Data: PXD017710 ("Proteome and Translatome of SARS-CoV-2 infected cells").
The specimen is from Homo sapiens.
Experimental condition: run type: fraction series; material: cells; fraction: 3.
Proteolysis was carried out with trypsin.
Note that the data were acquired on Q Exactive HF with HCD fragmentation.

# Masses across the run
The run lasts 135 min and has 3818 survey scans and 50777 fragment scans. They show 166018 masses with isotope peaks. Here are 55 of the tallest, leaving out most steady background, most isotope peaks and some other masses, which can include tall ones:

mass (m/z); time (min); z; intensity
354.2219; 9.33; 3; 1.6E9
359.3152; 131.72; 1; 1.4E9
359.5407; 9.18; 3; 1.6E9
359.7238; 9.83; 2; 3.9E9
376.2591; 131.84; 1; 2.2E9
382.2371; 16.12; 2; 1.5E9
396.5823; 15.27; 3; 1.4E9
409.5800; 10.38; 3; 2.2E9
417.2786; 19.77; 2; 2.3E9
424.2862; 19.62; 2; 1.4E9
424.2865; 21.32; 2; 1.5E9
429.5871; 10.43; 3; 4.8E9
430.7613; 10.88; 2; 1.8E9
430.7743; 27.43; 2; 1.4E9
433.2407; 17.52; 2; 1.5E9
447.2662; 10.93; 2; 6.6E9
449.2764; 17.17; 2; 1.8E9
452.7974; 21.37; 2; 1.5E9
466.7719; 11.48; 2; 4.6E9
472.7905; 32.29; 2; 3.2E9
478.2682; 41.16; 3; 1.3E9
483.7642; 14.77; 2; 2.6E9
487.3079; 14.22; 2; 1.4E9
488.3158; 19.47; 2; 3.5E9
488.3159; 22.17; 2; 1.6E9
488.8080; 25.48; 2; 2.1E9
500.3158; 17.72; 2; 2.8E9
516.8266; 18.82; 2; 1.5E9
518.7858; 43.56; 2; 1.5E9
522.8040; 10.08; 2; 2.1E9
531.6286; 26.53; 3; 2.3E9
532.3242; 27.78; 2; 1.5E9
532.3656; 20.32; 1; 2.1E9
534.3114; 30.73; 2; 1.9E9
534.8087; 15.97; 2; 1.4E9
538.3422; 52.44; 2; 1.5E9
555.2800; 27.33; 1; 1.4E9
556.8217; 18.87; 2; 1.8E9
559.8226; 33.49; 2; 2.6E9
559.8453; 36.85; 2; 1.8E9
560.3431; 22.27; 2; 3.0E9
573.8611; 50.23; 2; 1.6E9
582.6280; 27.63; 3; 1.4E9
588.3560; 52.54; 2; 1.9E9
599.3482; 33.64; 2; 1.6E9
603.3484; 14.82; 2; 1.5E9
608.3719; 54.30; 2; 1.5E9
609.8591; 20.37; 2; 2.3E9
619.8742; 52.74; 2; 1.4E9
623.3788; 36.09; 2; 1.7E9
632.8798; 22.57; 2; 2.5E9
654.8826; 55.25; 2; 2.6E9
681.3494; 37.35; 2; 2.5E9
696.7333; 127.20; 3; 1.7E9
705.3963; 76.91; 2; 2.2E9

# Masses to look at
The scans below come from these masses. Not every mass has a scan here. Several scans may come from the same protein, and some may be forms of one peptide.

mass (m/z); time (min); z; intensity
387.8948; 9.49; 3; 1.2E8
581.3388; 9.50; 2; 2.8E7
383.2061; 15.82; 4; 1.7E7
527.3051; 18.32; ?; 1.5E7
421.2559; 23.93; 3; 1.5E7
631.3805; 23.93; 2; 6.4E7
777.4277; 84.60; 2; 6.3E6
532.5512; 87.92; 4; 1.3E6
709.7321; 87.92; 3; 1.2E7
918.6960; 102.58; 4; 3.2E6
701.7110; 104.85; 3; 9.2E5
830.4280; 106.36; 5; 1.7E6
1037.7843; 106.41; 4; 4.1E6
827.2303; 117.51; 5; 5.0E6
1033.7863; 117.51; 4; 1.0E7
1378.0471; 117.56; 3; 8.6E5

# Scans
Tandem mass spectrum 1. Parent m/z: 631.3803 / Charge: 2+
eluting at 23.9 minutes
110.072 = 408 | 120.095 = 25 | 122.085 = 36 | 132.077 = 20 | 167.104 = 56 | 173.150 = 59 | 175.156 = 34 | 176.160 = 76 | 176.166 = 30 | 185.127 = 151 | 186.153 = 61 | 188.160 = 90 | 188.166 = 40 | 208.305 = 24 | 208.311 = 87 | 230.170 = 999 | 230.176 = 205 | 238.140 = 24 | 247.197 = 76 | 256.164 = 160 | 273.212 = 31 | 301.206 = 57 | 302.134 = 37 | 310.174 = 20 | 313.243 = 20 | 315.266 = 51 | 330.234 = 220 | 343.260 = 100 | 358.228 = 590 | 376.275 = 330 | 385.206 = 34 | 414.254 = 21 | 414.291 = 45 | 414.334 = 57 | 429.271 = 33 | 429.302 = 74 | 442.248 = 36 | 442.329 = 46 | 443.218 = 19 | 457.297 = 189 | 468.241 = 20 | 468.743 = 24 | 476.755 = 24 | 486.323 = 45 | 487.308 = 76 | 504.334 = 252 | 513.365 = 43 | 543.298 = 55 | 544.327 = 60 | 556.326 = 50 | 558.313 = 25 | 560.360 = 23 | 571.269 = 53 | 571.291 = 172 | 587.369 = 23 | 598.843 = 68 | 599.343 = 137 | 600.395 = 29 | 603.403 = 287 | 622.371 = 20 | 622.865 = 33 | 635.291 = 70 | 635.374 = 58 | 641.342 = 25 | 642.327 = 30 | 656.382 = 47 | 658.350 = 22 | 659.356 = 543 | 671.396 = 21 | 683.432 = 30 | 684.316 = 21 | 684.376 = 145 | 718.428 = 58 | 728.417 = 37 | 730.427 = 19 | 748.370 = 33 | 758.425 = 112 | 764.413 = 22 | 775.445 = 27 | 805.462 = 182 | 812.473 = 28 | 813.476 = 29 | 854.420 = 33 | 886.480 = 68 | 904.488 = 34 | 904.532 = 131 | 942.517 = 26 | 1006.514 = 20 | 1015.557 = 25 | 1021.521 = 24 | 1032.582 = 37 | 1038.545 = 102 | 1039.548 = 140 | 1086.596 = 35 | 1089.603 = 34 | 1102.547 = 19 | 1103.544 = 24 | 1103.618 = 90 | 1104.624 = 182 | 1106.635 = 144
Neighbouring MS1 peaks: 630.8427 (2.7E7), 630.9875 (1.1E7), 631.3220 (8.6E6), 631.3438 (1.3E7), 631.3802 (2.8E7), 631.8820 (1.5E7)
Match: [+229.1629]-QVSDVQK[+229.1629] (confidence 99%)
Ion assignments: 230.170: whole tag | 358.228: b1 | 659.356: b4 | 376.275: y1 | 603.403: y3 | 504.334: y2 | 330.234: a1 | 457.297: b2 | 805.462: y5 | 904.532: y6 | 758.425: b5 | 487.308: y2-NH3 | 429.302: a2 | 886.480: b6 | 544.327: b3 | 718.428: y4 | 486.323: y2-H2O | 302.134: int VSD | 622.865: parent-NH3(2+) | 642.327: b4-NH3 | 641.342: b4-H2O | 622.371: parent-H2O(2+) | 730.427: a5

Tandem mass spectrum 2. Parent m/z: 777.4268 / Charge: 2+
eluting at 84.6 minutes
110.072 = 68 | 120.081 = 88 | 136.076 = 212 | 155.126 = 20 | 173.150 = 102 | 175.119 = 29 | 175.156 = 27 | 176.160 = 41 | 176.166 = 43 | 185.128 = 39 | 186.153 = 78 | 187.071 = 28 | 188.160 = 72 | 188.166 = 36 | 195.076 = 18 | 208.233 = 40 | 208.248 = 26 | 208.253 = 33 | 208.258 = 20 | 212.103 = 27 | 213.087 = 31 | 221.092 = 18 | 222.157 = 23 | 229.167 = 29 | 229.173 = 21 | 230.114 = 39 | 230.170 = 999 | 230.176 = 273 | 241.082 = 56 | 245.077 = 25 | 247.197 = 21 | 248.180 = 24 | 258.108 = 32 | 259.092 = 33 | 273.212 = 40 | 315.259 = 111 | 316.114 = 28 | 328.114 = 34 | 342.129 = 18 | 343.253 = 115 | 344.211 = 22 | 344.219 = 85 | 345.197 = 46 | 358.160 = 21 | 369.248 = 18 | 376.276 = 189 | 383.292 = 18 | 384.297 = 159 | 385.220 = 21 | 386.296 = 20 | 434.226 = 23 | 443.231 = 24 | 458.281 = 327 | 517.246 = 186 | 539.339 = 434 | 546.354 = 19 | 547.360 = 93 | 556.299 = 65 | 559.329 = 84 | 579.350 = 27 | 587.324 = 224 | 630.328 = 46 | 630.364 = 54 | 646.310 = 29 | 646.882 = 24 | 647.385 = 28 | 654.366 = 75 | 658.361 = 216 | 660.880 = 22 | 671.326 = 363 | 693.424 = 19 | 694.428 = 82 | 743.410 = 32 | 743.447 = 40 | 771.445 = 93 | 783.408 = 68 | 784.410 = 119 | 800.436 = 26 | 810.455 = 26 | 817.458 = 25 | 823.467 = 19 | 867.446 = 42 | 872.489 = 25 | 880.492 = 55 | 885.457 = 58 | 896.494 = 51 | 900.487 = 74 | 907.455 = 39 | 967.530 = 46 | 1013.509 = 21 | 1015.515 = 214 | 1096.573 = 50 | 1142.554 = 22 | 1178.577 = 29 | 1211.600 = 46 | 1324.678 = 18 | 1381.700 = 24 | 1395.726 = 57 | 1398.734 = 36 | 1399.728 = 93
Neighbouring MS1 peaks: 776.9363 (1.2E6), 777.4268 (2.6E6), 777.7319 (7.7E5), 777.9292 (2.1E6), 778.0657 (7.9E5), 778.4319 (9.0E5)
Match: [+229.1629]-LDEALEDYK[+229.1629] (confidence 99%)
Ion assignments: 230.170: whole tag | 539.339: y2 | 458.281: b2 | 587.324: b3 | 658.361: b4 | 1015.515: b7 | 136.076: imm. Y | 376.276: y1 | 343.253: b1 | 315.259: a1 | 771.445: b5 | 559.329: a3 | 654.366: y3 | 900.487: b6 | 783.408: y4 | 630.364: a4 | 896.494: y5 | 1096.573: y7 | 967.530: y6 | 1211.600: y8 | 743.447: a5 | 1178.577: b8 | 316.114: int DEA | 872.489: a6 | 358.160: int LED

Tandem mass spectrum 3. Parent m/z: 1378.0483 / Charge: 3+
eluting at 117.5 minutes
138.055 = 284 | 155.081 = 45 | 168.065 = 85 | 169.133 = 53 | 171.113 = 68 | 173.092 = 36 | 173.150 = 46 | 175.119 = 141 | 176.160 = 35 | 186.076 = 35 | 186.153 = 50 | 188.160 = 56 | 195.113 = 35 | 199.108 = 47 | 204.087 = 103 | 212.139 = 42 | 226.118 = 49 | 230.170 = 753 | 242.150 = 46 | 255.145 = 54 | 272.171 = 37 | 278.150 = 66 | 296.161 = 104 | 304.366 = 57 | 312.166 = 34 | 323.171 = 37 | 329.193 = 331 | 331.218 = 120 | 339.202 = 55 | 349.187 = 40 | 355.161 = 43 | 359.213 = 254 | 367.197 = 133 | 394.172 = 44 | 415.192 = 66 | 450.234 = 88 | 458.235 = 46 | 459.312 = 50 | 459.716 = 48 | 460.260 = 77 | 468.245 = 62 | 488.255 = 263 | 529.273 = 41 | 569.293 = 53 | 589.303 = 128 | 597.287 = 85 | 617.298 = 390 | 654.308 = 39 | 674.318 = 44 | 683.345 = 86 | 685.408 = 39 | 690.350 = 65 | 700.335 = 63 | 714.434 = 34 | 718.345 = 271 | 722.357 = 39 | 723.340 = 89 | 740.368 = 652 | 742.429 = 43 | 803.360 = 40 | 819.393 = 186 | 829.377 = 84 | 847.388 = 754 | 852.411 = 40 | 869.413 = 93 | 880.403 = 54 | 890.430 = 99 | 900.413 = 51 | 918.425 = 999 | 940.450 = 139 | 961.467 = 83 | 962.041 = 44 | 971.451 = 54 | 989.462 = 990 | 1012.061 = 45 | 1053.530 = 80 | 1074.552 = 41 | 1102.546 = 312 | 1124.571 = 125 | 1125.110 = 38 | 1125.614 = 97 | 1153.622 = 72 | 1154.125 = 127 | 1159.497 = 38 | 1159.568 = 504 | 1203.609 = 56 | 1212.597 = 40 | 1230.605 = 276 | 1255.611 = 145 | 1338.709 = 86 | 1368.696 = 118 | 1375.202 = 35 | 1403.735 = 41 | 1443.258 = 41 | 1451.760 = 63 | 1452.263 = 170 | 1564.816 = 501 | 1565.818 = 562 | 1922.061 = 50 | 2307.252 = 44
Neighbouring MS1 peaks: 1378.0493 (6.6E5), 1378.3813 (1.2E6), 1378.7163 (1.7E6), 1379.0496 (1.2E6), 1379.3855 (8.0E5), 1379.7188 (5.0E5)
Match: [+229.1629]-EEETEAAIGAPPTATEGPETK[+229.1629]PVLMALAEGPGAEGPR (confidence 99%)
Ion assignments: 918.425: b6 | 989.462: b7 | 847.388: b5 | 230.170: whole tag | 740.368: y8 | 1565.818: y16+i | 1159.568: b9 | 1564.816: y16 | 617.298: b3 | 329.193: y3 | 1102.546: b8 | 1230.605: b10 | 718.345: b4 | 488.255: b2 | 359.213: b1 | 819.393: a5 | 1452.263: y27(2+)+i | 1255.611: y13 | 175.119: y1 | 940.450: y10 | 367.197: int APPT | 589.303: a3 | 1154.125: y21(2+)+i | 1124.571: y12 | 331.218: a1 | 1368.696: y14 | 296.161: int PPT | 890.430: a6 | 1125.614: y20(2+)+i | 869.413: y9 | 723.340: y8-NH3 | 683.345: y7 | 597.287: int PPTATE | 829.377: b5-H2O | 961.467: a7 | 1053.530: y11 | 460.260: a2 | 1153.622: y21(2+) | 171.113: int IG | 278.150: int PPT-H2O | 690.350: a4 | 1451.760: y27(2+) | 700.335: b4-H2O | 468.245: int PPTAT | 339.202: int IGAP | 255.145: y2-NH3 | 971.451: b7-H2O | 900.413: b6-H2O | 1922.061: y17 | 459.312: int TK[+229.1629] | 226.118: int GAP | 199.108: int PT | 458.235: y4 | 242.150: int AIG | 155.081: int GP | 1012.061: y18(2+) | 355.161: int AEGP | 1443.258: y27-NH3(2+) | 529.273: y5 | 1074.552: a8 | 1212.597: b10-H2O | 722.357: y8-H2O | 685.408: int PETK[+229.1629] | 1125.110: y20(2+) | 272.171: y2 | 323.171: int GAPP | 173.092: int TA | 195.113: int PP | 312.166: y3-NH3

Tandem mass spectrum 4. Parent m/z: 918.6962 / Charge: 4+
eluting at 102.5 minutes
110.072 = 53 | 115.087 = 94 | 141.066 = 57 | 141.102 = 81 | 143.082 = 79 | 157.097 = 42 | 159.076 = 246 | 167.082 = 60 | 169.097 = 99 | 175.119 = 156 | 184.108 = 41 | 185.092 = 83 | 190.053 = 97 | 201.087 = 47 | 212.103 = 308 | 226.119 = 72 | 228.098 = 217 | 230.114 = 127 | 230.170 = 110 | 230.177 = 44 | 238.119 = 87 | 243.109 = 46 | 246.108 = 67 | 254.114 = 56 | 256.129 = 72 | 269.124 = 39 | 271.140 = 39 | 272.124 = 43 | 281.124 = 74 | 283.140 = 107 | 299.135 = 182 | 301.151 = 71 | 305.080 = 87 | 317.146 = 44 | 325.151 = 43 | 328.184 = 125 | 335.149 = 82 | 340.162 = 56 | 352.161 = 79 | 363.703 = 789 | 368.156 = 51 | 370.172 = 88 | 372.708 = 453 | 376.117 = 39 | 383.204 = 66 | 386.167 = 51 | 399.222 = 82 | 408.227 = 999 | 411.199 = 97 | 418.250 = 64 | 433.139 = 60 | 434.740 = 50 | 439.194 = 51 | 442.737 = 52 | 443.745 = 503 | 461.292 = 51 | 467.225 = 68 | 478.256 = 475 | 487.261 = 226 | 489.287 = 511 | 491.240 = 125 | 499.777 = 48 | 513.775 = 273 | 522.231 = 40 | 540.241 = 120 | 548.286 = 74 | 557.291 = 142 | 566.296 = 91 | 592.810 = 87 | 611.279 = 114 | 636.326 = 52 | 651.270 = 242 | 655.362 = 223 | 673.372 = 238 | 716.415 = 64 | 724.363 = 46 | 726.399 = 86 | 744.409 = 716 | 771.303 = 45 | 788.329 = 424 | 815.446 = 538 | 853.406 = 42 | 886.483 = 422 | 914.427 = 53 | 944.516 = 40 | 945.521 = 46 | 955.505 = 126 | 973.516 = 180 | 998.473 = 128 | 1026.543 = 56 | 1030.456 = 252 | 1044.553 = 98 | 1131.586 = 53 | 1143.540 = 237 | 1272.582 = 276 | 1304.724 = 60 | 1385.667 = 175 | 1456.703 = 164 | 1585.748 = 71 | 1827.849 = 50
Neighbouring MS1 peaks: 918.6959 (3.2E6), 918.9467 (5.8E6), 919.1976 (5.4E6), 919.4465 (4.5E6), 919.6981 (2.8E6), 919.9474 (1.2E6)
Match: [+229.1629]-STAPSAAASASASAAASSPAGGGAEALELLEHC[+57.0215]GVC[+57.0215]R (confidence 99%)
Ion assignments: 744.409: b6 | 815.446: b7 | 489.287: b3 | 788.329: y6 | 886.483: b8 | 212.103: int SAA-H2O | 1272.582: y10 | 1030.456: y8 | 159.076: int SA | 651.270: y5 | 673.372: b5 | 1143.540: y9 | 655.362: b5-H2O | 228.098: int SAS-H2O | 973.516: b9 | 1385.667: y11 | 1456.703: y12 | 175.119: y1 | 998.473: y19(2+) | 230.114: int SAA | 955.505: b9-H2O | 491.240: y4 | 230.170: whole tag | 283.140: int PAGG | 169.097: int AP | 1044.553: b10 | 411.199: int PAGGGA | 115.087: int AA-CO | 238.119: int APS-H2O | 726.399: b6-H2O | 185.092: int PS | 335.149: y2 | 141.102: int AP-CO | 143.082: int AA | 226.119: int PAG | 256.129: int APS | 1585.748: y13 | 301.151: int SAAA | 246.108: int SAS | 716.415: a6 | 418.250: b2 | 167.082: int PS-H2O | 141.066: int SA-H2O | 340.162: int PAGGG | 254.114: int SSP-H2O | 1026.543: b10-H2O | 1131.586: b11 | 110.072: imm. H | 914.427: y17(2+) | 461.292: a3 | 1827.849: y17 | 201.087: int AE | 945.521: a9 | 243.109: int AGGG | 771.303: y6-NH3 | 317.146: int ASAS | 272.124: int SSP | 157.097: int GV

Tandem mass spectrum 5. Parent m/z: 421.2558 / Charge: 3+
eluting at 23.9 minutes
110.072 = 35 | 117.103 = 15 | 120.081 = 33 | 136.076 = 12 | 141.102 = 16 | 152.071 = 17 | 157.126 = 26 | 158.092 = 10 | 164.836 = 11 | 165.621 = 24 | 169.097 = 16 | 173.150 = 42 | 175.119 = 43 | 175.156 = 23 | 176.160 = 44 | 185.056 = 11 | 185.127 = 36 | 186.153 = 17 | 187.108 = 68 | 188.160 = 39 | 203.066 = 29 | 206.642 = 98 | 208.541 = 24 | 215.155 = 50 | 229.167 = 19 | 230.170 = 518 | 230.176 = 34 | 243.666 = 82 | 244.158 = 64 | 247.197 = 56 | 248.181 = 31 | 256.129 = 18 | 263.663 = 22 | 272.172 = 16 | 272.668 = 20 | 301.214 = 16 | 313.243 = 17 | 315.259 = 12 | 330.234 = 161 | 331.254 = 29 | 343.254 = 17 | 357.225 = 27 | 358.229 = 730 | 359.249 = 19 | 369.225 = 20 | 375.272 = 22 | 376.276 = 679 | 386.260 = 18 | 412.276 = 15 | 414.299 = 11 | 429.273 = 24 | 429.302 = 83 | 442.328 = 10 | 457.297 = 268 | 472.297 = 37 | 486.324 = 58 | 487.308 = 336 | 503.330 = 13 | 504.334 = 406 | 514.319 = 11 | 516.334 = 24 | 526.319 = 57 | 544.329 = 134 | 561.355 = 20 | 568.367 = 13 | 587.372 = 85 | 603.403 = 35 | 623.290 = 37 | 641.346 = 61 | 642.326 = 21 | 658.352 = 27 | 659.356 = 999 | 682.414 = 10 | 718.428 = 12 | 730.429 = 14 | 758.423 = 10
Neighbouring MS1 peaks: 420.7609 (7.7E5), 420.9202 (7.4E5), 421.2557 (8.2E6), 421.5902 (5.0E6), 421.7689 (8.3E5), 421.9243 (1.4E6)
The same neutral mass as scan 1, in a different charge state and at about the same time. Shared peaks include scan 1's b2, b3, b4, b5, y1, y2, y3 and y4.
Match: [+229.1629]-QVSDVQK[+229.1629] (confidence 99%)
Ion assignments: 659.356: b4 | 358.229: b1 | 376.276: y1 | 230.170: whole tag | 504.334: y2 | 487.308: y2-NH3 | 457.297: b2 | 330.234: a1 | 544.329: b3 | 429.302: a2 | 187.108: int VS | 244.158: y2-NH3(2+) | 641.346: b4-H2O | 486.324: y2-H2O | 526.319: b3-H2O | 603.403: y3 | 203.066: int SD | 516.334: a3 | 642.326: b4-NH3 | 359.249: y1-NH3 | 169.097: int VS-H2O | 730.429: a5 | 718.428: y4 | 185.056: int SD-H2O | 758.423: b5

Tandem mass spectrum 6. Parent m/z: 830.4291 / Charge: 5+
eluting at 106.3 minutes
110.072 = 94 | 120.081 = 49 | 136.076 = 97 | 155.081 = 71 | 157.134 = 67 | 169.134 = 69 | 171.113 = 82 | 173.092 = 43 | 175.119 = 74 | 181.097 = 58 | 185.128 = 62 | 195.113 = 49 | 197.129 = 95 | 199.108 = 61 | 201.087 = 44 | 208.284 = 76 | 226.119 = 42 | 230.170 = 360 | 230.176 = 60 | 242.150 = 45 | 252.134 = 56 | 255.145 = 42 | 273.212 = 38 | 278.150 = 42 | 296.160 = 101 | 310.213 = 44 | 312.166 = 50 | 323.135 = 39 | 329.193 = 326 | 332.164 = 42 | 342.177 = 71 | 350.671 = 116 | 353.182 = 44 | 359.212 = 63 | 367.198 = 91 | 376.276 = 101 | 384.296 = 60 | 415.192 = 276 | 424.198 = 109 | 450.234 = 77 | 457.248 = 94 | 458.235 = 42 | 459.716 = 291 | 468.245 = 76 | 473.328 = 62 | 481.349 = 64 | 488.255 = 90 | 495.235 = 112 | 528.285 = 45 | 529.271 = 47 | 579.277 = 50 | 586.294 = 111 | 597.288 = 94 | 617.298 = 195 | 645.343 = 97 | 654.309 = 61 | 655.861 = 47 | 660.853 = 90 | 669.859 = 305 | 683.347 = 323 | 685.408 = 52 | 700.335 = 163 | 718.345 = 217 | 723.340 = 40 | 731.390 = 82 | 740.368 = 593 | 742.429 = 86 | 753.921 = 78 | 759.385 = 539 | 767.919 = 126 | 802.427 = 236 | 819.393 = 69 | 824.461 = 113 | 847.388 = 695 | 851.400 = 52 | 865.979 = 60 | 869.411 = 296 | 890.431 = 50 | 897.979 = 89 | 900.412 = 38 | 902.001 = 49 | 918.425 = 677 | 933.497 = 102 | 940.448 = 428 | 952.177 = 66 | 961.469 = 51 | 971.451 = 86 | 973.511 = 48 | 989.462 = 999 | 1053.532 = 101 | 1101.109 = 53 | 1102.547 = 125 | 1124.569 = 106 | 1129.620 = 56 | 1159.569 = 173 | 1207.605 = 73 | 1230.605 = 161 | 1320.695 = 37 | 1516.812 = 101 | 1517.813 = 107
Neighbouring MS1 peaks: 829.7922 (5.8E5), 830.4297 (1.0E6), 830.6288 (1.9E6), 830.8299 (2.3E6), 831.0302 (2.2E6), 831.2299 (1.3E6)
Compared with scan 3, the neutral mass is about 15.99 Da heavier. The peaks in common include scan 3's y4, y5, y7, y8, y9, y10, y11 and y12.
Match: [+229.1629]-EEETEAAIGAPPTATEGPETK[+229.1629]PVLM[+15.9949]ALAEGPGAEGPR (confidence 99%)
Ion assignments: 989.462: b7 | 847.388: b5 | 918.425: b6 | 740.368: y8 | 940.448: y10 | 230.170: whole tag | 329.193: y3 | 683.347: y7 | 869.411: y9 | 718.345: b4 | 617.298: b3 | 1159.569: b9 | 700.335: b4-H2O | 1230.605: b10 | 1102.547: b8 | 586.294: y6 | 1517.813: y16-CH4SO+i | 1124.569: y12 | 1516.812: y16-CH4SO | 296.160: int PPT | 1053.532: y11 | 197.129: int PV | 597.288: int PPTATE | 457.248: int PVLM[+15.9949] | 367.198: int APPT | 488.255: b2 | 971.451: b7-H2O | 171.113: int IG | 468.245: int PPTAT | 175.119: y1 | 1207.605: y13-CH4SO | 342.177: y7(2+) | 155.081: int GP | 819.393: a5 | 169.134: int PV-CO | 157.134: int AI-CO | 359.212: b1 | 185.128: int AI | 199.108: int PT | 181.097: int PT-H2O | 851.400: y9-H2O | 685.408: int PETK[+229.1629] | 961.469: a7 | 312.166: y3-NH3 | 890.431: a6 | 195.113: int PP | 973.511: y27(3+) | 529.271: y5 | 242.150: int AIG | 528.285: int PVLM[+15.9949]A | 201.087: int EA | 310.213: int PVL | 173.092: int TA | 458.235: y4 | 255.145: y2-NH3 | 226.119: int GAP | 332.164: int LM[+15.9949]A | 278.150: int PPT-H2O | 723.340: y8-NH3 | 900.412: b6-H2O | 1320.695: y14-CH4SO

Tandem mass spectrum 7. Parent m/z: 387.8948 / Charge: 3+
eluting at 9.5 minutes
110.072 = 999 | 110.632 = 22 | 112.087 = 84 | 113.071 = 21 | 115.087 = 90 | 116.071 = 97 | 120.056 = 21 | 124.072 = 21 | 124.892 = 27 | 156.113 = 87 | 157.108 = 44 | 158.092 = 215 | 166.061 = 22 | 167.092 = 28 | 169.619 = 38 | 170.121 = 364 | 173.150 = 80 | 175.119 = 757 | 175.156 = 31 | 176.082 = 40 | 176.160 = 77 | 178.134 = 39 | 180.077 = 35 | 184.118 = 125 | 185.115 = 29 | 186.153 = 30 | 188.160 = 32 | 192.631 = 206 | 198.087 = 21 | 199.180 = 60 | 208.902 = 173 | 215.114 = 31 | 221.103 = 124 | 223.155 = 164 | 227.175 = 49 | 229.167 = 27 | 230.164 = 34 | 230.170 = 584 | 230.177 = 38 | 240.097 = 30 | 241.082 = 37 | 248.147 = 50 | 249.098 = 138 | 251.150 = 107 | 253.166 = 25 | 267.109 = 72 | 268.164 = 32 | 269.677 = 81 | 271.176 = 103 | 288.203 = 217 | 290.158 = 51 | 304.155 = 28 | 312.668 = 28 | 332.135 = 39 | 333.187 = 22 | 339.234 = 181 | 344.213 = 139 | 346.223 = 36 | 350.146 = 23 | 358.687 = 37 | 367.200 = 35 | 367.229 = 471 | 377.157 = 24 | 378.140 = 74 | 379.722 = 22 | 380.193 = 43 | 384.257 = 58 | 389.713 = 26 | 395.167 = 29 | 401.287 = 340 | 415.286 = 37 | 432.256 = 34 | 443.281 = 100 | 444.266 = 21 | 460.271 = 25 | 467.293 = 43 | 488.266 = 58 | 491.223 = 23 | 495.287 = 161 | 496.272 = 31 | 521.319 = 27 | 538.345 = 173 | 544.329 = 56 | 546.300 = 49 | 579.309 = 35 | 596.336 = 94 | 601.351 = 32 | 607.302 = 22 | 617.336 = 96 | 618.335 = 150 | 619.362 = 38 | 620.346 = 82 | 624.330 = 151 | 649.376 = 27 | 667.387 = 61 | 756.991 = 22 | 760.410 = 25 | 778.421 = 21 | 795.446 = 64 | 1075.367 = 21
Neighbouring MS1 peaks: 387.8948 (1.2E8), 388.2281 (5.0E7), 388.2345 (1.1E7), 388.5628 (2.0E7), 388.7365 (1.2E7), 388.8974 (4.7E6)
Match: [+229.1629]-HQEHILR (confidence 99%)
Ion assignments: 110.072: imm. H | 175.119: y1 | 230.170: whole tag | 367.229: b1 | 401.287: y3 | 288.203: y2 | 158.092: y1-NH3 | 192.631: y3-NH3(2+) | 339.234: a1 | 538.345: y4 | 223.155: int HI-CO | 495.287: b2 | 624.330: b3 | 249.098: int EH-H2O | 184.118: b1(2+) | 251.150: int HI | 271.176: y2-NH3 | 596.336: a3 | 112.087: imm. R-NH3 | 269.677: y4(2+) | 267.109: int EH | 795.446: y6 | 667.387: y5 | 199.180: int IL-CO | 384.257: y3-NH3 | 248.147: b2(2+) | 227.175: int IL | 157.108: y1-H2O | 467.293: a2 | 380.193: int EHI | 395.167: int QEH | 312.668: b3(2+) | 304.155: b3-NH3(2+) | 521.319: y4-NH3 | 649.376: y5-H2O | 389.713: y6-NH3(2+) | 377.157: int QEH-H2O | 607.302: b3-NH3 | 778.421: y6-NH3

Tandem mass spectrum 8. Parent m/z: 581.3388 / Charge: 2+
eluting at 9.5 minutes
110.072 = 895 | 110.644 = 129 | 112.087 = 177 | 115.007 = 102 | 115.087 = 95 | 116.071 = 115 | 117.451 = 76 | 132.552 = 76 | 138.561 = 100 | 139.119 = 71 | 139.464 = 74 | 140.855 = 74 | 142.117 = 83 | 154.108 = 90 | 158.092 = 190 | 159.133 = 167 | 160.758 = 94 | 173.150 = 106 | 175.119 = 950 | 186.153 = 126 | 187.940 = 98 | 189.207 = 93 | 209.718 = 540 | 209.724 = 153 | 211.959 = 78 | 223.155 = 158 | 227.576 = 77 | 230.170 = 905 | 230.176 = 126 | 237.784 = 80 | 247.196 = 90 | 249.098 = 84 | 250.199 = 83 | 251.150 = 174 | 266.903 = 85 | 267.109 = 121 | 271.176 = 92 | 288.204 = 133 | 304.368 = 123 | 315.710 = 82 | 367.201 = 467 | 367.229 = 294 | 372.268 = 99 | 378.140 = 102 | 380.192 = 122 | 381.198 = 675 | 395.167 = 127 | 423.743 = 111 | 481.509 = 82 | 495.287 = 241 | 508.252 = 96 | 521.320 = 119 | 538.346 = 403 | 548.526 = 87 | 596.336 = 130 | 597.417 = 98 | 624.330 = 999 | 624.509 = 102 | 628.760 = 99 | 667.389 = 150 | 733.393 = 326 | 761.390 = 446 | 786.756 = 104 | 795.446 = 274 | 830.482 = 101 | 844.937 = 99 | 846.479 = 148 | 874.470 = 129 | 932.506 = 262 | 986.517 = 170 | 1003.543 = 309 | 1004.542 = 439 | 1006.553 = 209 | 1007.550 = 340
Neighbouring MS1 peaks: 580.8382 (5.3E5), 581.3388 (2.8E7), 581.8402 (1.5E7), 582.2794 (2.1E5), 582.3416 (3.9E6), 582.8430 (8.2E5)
The same neutral mass as scan 7, in a different charge state and at about the same time. Recurring here: scan 7's b1, b2, b3, y1, y2, y4, y5 and y6.
Match: [+229.1629]-HQEHILR (confidence 99%)
Ion assignments: 624.330: b3 | 175.119: y1 | 230.170: whole tag | 110.072: imm. H | 381.198: b4(2+) | 761.390: b4 | 538.346: y4 | 733.393: a4 | 367.229: b1 | 795.446: y6 | 495.287: b2 | 158.092: y1-NH3 | 112.087: imm. R-NH3 | 251.150: int HI | 223.155: int HI-CO | 667.389: y5 | 846.479: a5 | 288.204: y2 | 596.336: a3 | 874.470: b5 | 395.167: int QEH | 380.192: int EHI | 267.109: int EH | 521.320: y4-NH3 | 508.252: int QEHI | 271.176: y2-NH3 | 249.098: int EH-H2O

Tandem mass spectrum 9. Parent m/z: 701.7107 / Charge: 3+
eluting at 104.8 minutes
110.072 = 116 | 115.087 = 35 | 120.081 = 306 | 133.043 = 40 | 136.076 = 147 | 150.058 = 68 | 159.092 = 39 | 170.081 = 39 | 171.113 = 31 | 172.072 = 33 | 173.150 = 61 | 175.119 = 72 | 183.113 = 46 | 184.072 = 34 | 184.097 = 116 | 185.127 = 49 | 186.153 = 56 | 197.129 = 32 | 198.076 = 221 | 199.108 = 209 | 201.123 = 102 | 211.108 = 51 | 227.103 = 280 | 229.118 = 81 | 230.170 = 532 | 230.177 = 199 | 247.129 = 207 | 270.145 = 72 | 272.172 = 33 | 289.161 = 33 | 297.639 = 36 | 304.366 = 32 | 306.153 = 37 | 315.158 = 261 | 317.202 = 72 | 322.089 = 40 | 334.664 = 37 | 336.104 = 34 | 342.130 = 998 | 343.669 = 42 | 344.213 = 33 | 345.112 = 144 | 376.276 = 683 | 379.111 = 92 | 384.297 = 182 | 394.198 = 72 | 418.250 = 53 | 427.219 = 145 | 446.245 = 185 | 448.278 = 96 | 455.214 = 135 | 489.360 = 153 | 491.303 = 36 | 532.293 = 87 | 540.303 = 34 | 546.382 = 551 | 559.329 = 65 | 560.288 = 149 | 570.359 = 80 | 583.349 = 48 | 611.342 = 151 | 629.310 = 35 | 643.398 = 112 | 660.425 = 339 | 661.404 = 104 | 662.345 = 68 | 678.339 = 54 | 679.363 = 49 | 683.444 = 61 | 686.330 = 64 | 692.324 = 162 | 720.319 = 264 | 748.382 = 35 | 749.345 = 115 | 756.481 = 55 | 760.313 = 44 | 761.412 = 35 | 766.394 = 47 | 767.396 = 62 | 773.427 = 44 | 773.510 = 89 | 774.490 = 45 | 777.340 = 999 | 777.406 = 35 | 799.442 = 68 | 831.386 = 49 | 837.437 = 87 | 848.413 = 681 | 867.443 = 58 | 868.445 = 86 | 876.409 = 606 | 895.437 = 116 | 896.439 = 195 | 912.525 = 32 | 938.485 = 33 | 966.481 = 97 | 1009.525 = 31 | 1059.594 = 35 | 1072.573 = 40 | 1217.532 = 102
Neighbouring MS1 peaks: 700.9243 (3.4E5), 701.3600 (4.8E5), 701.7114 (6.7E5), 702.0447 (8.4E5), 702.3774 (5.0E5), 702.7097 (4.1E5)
Match: [+229.1629]-SENC[+57.0215]GVPEDLLNGLK[+229.1629] (confidence 99%)
Ion assignments: 777.340: b5 | 342.130: int PED | 376.276: y1 | 848.413: a6 | 876.409: b6 | 546.382: y3 | 230.170: whole tag | 660.425: y4 | 720.319: b4 | 446.245: b2 | 692.324: a4 | 489.360: y2 | 560.288: b3 | 455.214: int PEDL | 749.345: a5 | 643.398: y4-NH3 | 1217.532: b9 | 773.510: y5 | 532.293: a3 | 317.202: b1 | 756.481: y5-NH3 | 418.250: a2 | 760.313: b5-NH3 | 133.043: imm. C(cam)

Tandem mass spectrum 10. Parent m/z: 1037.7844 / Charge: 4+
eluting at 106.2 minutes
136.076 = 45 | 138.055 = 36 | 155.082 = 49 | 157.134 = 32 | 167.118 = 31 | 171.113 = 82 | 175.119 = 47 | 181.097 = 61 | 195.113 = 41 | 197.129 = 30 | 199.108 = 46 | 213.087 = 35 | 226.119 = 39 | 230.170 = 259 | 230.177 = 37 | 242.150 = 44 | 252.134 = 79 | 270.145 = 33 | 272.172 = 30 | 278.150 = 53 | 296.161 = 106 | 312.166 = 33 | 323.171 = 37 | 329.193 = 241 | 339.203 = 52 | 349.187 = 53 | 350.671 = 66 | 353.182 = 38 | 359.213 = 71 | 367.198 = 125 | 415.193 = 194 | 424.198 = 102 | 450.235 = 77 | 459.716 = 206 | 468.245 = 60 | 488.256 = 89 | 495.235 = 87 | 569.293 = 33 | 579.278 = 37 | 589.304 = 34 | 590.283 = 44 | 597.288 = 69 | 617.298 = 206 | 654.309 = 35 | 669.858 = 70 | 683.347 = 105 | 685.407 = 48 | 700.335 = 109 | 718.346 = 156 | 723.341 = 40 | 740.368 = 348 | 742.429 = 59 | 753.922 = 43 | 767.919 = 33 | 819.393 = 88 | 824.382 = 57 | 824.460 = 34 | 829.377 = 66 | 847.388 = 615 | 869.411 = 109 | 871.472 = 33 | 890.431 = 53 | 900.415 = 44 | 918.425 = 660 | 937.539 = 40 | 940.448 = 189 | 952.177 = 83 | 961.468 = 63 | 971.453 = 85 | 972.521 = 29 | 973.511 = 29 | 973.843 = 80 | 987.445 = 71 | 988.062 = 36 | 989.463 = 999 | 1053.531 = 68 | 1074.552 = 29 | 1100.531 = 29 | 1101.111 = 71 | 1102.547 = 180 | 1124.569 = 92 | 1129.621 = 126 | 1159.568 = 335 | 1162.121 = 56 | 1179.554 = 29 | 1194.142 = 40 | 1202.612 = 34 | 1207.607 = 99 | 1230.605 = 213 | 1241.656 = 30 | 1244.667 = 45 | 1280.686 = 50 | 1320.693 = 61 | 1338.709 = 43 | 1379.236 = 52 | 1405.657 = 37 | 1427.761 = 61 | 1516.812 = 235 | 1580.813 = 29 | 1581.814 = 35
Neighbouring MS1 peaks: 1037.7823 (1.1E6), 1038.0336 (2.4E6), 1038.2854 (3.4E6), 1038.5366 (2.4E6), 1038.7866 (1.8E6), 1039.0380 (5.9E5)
Same neutral mass as scan 6, at another charge and at about the same time. Shared peaks include scan 6's y3, y7, y8, y9, y10, y11, y12 and y27(3+).
Match: [+229.1629]-EEETEAAIGAPPTATEGPETK[+229.1629]PVLM[+15.9949]ALAEGPGAEGPR (confidence 99%)
Ion assignments: 989.463: b7 | 918.425: b6 | 847.388: b5 | 740.368: y8 | 1159.568: b9 | 230.170: whole tag | 329.193: y3 | 1516.812: y16-CH4SO | 1230.605: b10 | 617.298: b3 | 940.448: y10 | 1102.547: b8 | 718.346: b4 | 367.198: int APPT | 700.335: b4-H2O | 869.411: y9 | 296.161: int PPT | 683.347: y7 | 1207.607: y13-CH4SO | 1124.569: y12 | 488.256: b2 | 819.393: a5 | 971.453: b7-H2O | 171.113: int IG | 973.843: y27(3+)+i | 252.134: int PTA-H2O | 359.213: b1 | 597.288: int PPTATE | 1053.531: y11 | 829.377: b5-H2O | 961.468: a7 | 1320.693: y14-CH4SO | 181.097: int PT-H2O | 468.245: int PPTAT | 278.150: int PPT-H2O | 890.431: a6 | 339.203: int IGAP | 155.082: int GP | 685.407: int PETK[+229.1629] | 175.119: y1 | 199.108: int PT | 900.415: b6-H2O | 242.150: int AIG | 195.113: int PP | 723.341: y8-NH3 | 226.119: int GAP | 323.171: int GAPP | 1581.814: y16+i | 589.304: a3 | 1202.612: a10 | 270.145: int PTA | 312.166: y3-NH3 | 167.118: int PP-CO | 197.129: int PV | 272.172: y2 | 1580.813: y16 | 1074.552: a8 | 973.511: y27(3+)

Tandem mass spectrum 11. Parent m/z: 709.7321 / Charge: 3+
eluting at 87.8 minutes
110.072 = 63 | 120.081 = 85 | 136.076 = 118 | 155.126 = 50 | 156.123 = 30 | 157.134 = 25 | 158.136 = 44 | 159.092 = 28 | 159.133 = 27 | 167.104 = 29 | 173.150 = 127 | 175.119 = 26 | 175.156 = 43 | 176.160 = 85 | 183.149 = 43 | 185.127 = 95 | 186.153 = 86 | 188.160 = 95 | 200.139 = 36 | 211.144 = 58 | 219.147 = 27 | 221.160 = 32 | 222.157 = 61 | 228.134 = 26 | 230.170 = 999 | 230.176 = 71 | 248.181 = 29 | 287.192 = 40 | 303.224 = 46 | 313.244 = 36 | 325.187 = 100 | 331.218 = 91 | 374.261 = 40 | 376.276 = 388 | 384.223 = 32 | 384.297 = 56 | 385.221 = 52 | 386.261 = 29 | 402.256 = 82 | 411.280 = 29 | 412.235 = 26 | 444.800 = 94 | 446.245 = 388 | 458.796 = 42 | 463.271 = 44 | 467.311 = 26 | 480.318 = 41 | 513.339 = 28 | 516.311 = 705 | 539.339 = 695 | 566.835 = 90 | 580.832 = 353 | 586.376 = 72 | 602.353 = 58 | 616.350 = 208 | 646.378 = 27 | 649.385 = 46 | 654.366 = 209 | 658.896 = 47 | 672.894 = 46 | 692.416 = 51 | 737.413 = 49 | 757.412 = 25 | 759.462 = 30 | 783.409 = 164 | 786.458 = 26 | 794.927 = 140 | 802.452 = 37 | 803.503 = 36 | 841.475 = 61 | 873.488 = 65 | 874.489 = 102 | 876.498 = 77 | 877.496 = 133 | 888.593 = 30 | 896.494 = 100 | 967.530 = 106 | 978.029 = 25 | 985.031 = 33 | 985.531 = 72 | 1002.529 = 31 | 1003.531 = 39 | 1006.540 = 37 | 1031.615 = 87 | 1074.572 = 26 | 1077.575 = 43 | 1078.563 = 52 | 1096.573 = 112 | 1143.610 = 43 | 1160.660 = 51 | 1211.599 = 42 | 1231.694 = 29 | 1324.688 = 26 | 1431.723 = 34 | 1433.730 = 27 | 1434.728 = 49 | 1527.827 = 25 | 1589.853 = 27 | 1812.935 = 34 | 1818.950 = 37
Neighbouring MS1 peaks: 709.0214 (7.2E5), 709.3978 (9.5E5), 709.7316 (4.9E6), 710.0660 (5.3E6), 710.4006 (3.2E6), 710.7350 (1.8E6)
Relative to scan 2, this peptide measures about 573.34 Da heavier. Shared peaks include that scan's y1, y2, y3, y4, y5, y6, y7 and y8. Moved by the same mass: that scan's b2 to 1031.615 (b5 here), b3 to 1160.660 (b6 here), b4 to 1231.694 (b7 here).
Match: [+229.1629]-TDK[+229.1629]LDEALEDYK[+229.1629] (confidence 99%)
Ion assignments: 230.170: whole tag | 516.311: b5(2+) | 539.339: y2 | 376.276: y1 | 446.245: b2 | 580.832: b6(2+) | 654.366: y3 | 616.350: b7(2+) | 783.409: y4 | 794.927: b10(2+) | 136.076: imm. Y | 1096.573: y7 | 967.530: y6 | 896.494: y5 | 185.127: int AL | 331.218: b1 | 1031.615: b5 | 402.256: b3(2+) | 586.376: int DK[+229.1629]L | 841.475: y10(2+) | 1078.563: y7-H2O | 1160.660: b6 | 737.413: b9(2+) | 672.894: b8(2+) | 303.224: a1 | 1211.599: y8 | 458.796: b4(2+) | 803.503: b3 | 1231.694: b7 | 1324.688: y9 | 157.134: int AL-CO

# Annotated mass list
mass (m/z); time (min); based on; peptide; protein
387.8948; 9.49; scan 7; [+229.1629]-HQEHILR; TRIM28
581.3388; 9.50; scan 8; [+229.1629]-HQEHILR; TRIM28
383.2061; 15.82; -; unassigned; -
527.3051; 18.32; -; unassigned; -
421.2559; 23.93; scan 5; [+229.1629]-QVSDVQK[+229.1629]; TRIM28
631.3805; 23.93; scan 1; [+229.1629]-QVSDVQK[+229.1629]; TRIM28
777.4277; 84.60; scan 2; [+229.1629]-LDEALEDYK[+229.1629]; TTC1
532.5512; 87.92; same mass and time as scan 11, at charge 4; [+229.1629]-TDK[+229.1629]LDEALEDYK[+229.1629]; TTC1
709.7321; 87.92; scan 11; [+229.1629]-TDK[+229.1629]LDEALEDYK[+229.1629]; TTC1
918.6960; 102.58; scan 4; [+229.1629]-STAPSAAASASASAAASSPAGGGAEALELLEHC[+57.0215]GVC[+57.0215]R; TRIM28
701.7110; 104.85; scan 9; [+229.1629]-SENC[+57.0215]GVPEDLLNGLK[+229.1629]; TTC1
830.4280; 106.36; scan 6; [+229.1629]-EEETEAAIGAPPTATEGPETK[+229.1629]PVLM[+15.9949]ALAEGPGAEGPR; TRIM28
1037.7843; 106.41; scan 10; [+229.1629]-EEETEAAIGAPPTATEGPETK[+229.1629]PVLM[+15.9949]ALAEGPGAEGPR; TRIM28
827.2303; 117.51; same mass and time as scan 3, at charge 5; [+229.1629]-EEETEAAIGAPPTATEGPETK[+229.1629]PVLMALAEGPGAEGPR; TRIM28
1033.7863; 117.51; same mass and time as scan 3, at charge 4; [+229.1629]-EEETEAAIGAPPTATEGPETK[+229.1629]PVLMALAEGPGAEGPR; TRIM28
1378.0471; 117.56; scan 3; [+229.1629]-EEETEAAIGAPPTATEGPETK[+229.1629]PVLMALAEGPGAEGPR; TRIM28

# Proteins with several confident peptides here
- Scans 1, 3, 4, 5, 6, 7, 8 and 10: 4 peptides of Transcription intermediary factor 1-beta (TRIM28, Q13263). These scans cover residues 33-69, 283-289, 341-347 and 555-591 of its 835 residues.
- Scans 2, 9 and 11: 3 peptides of Tetratricopeptide repeat protein 1 (TTC1, Q99614). These scans cover residues 5-19 and 202-213 of its 292 residues.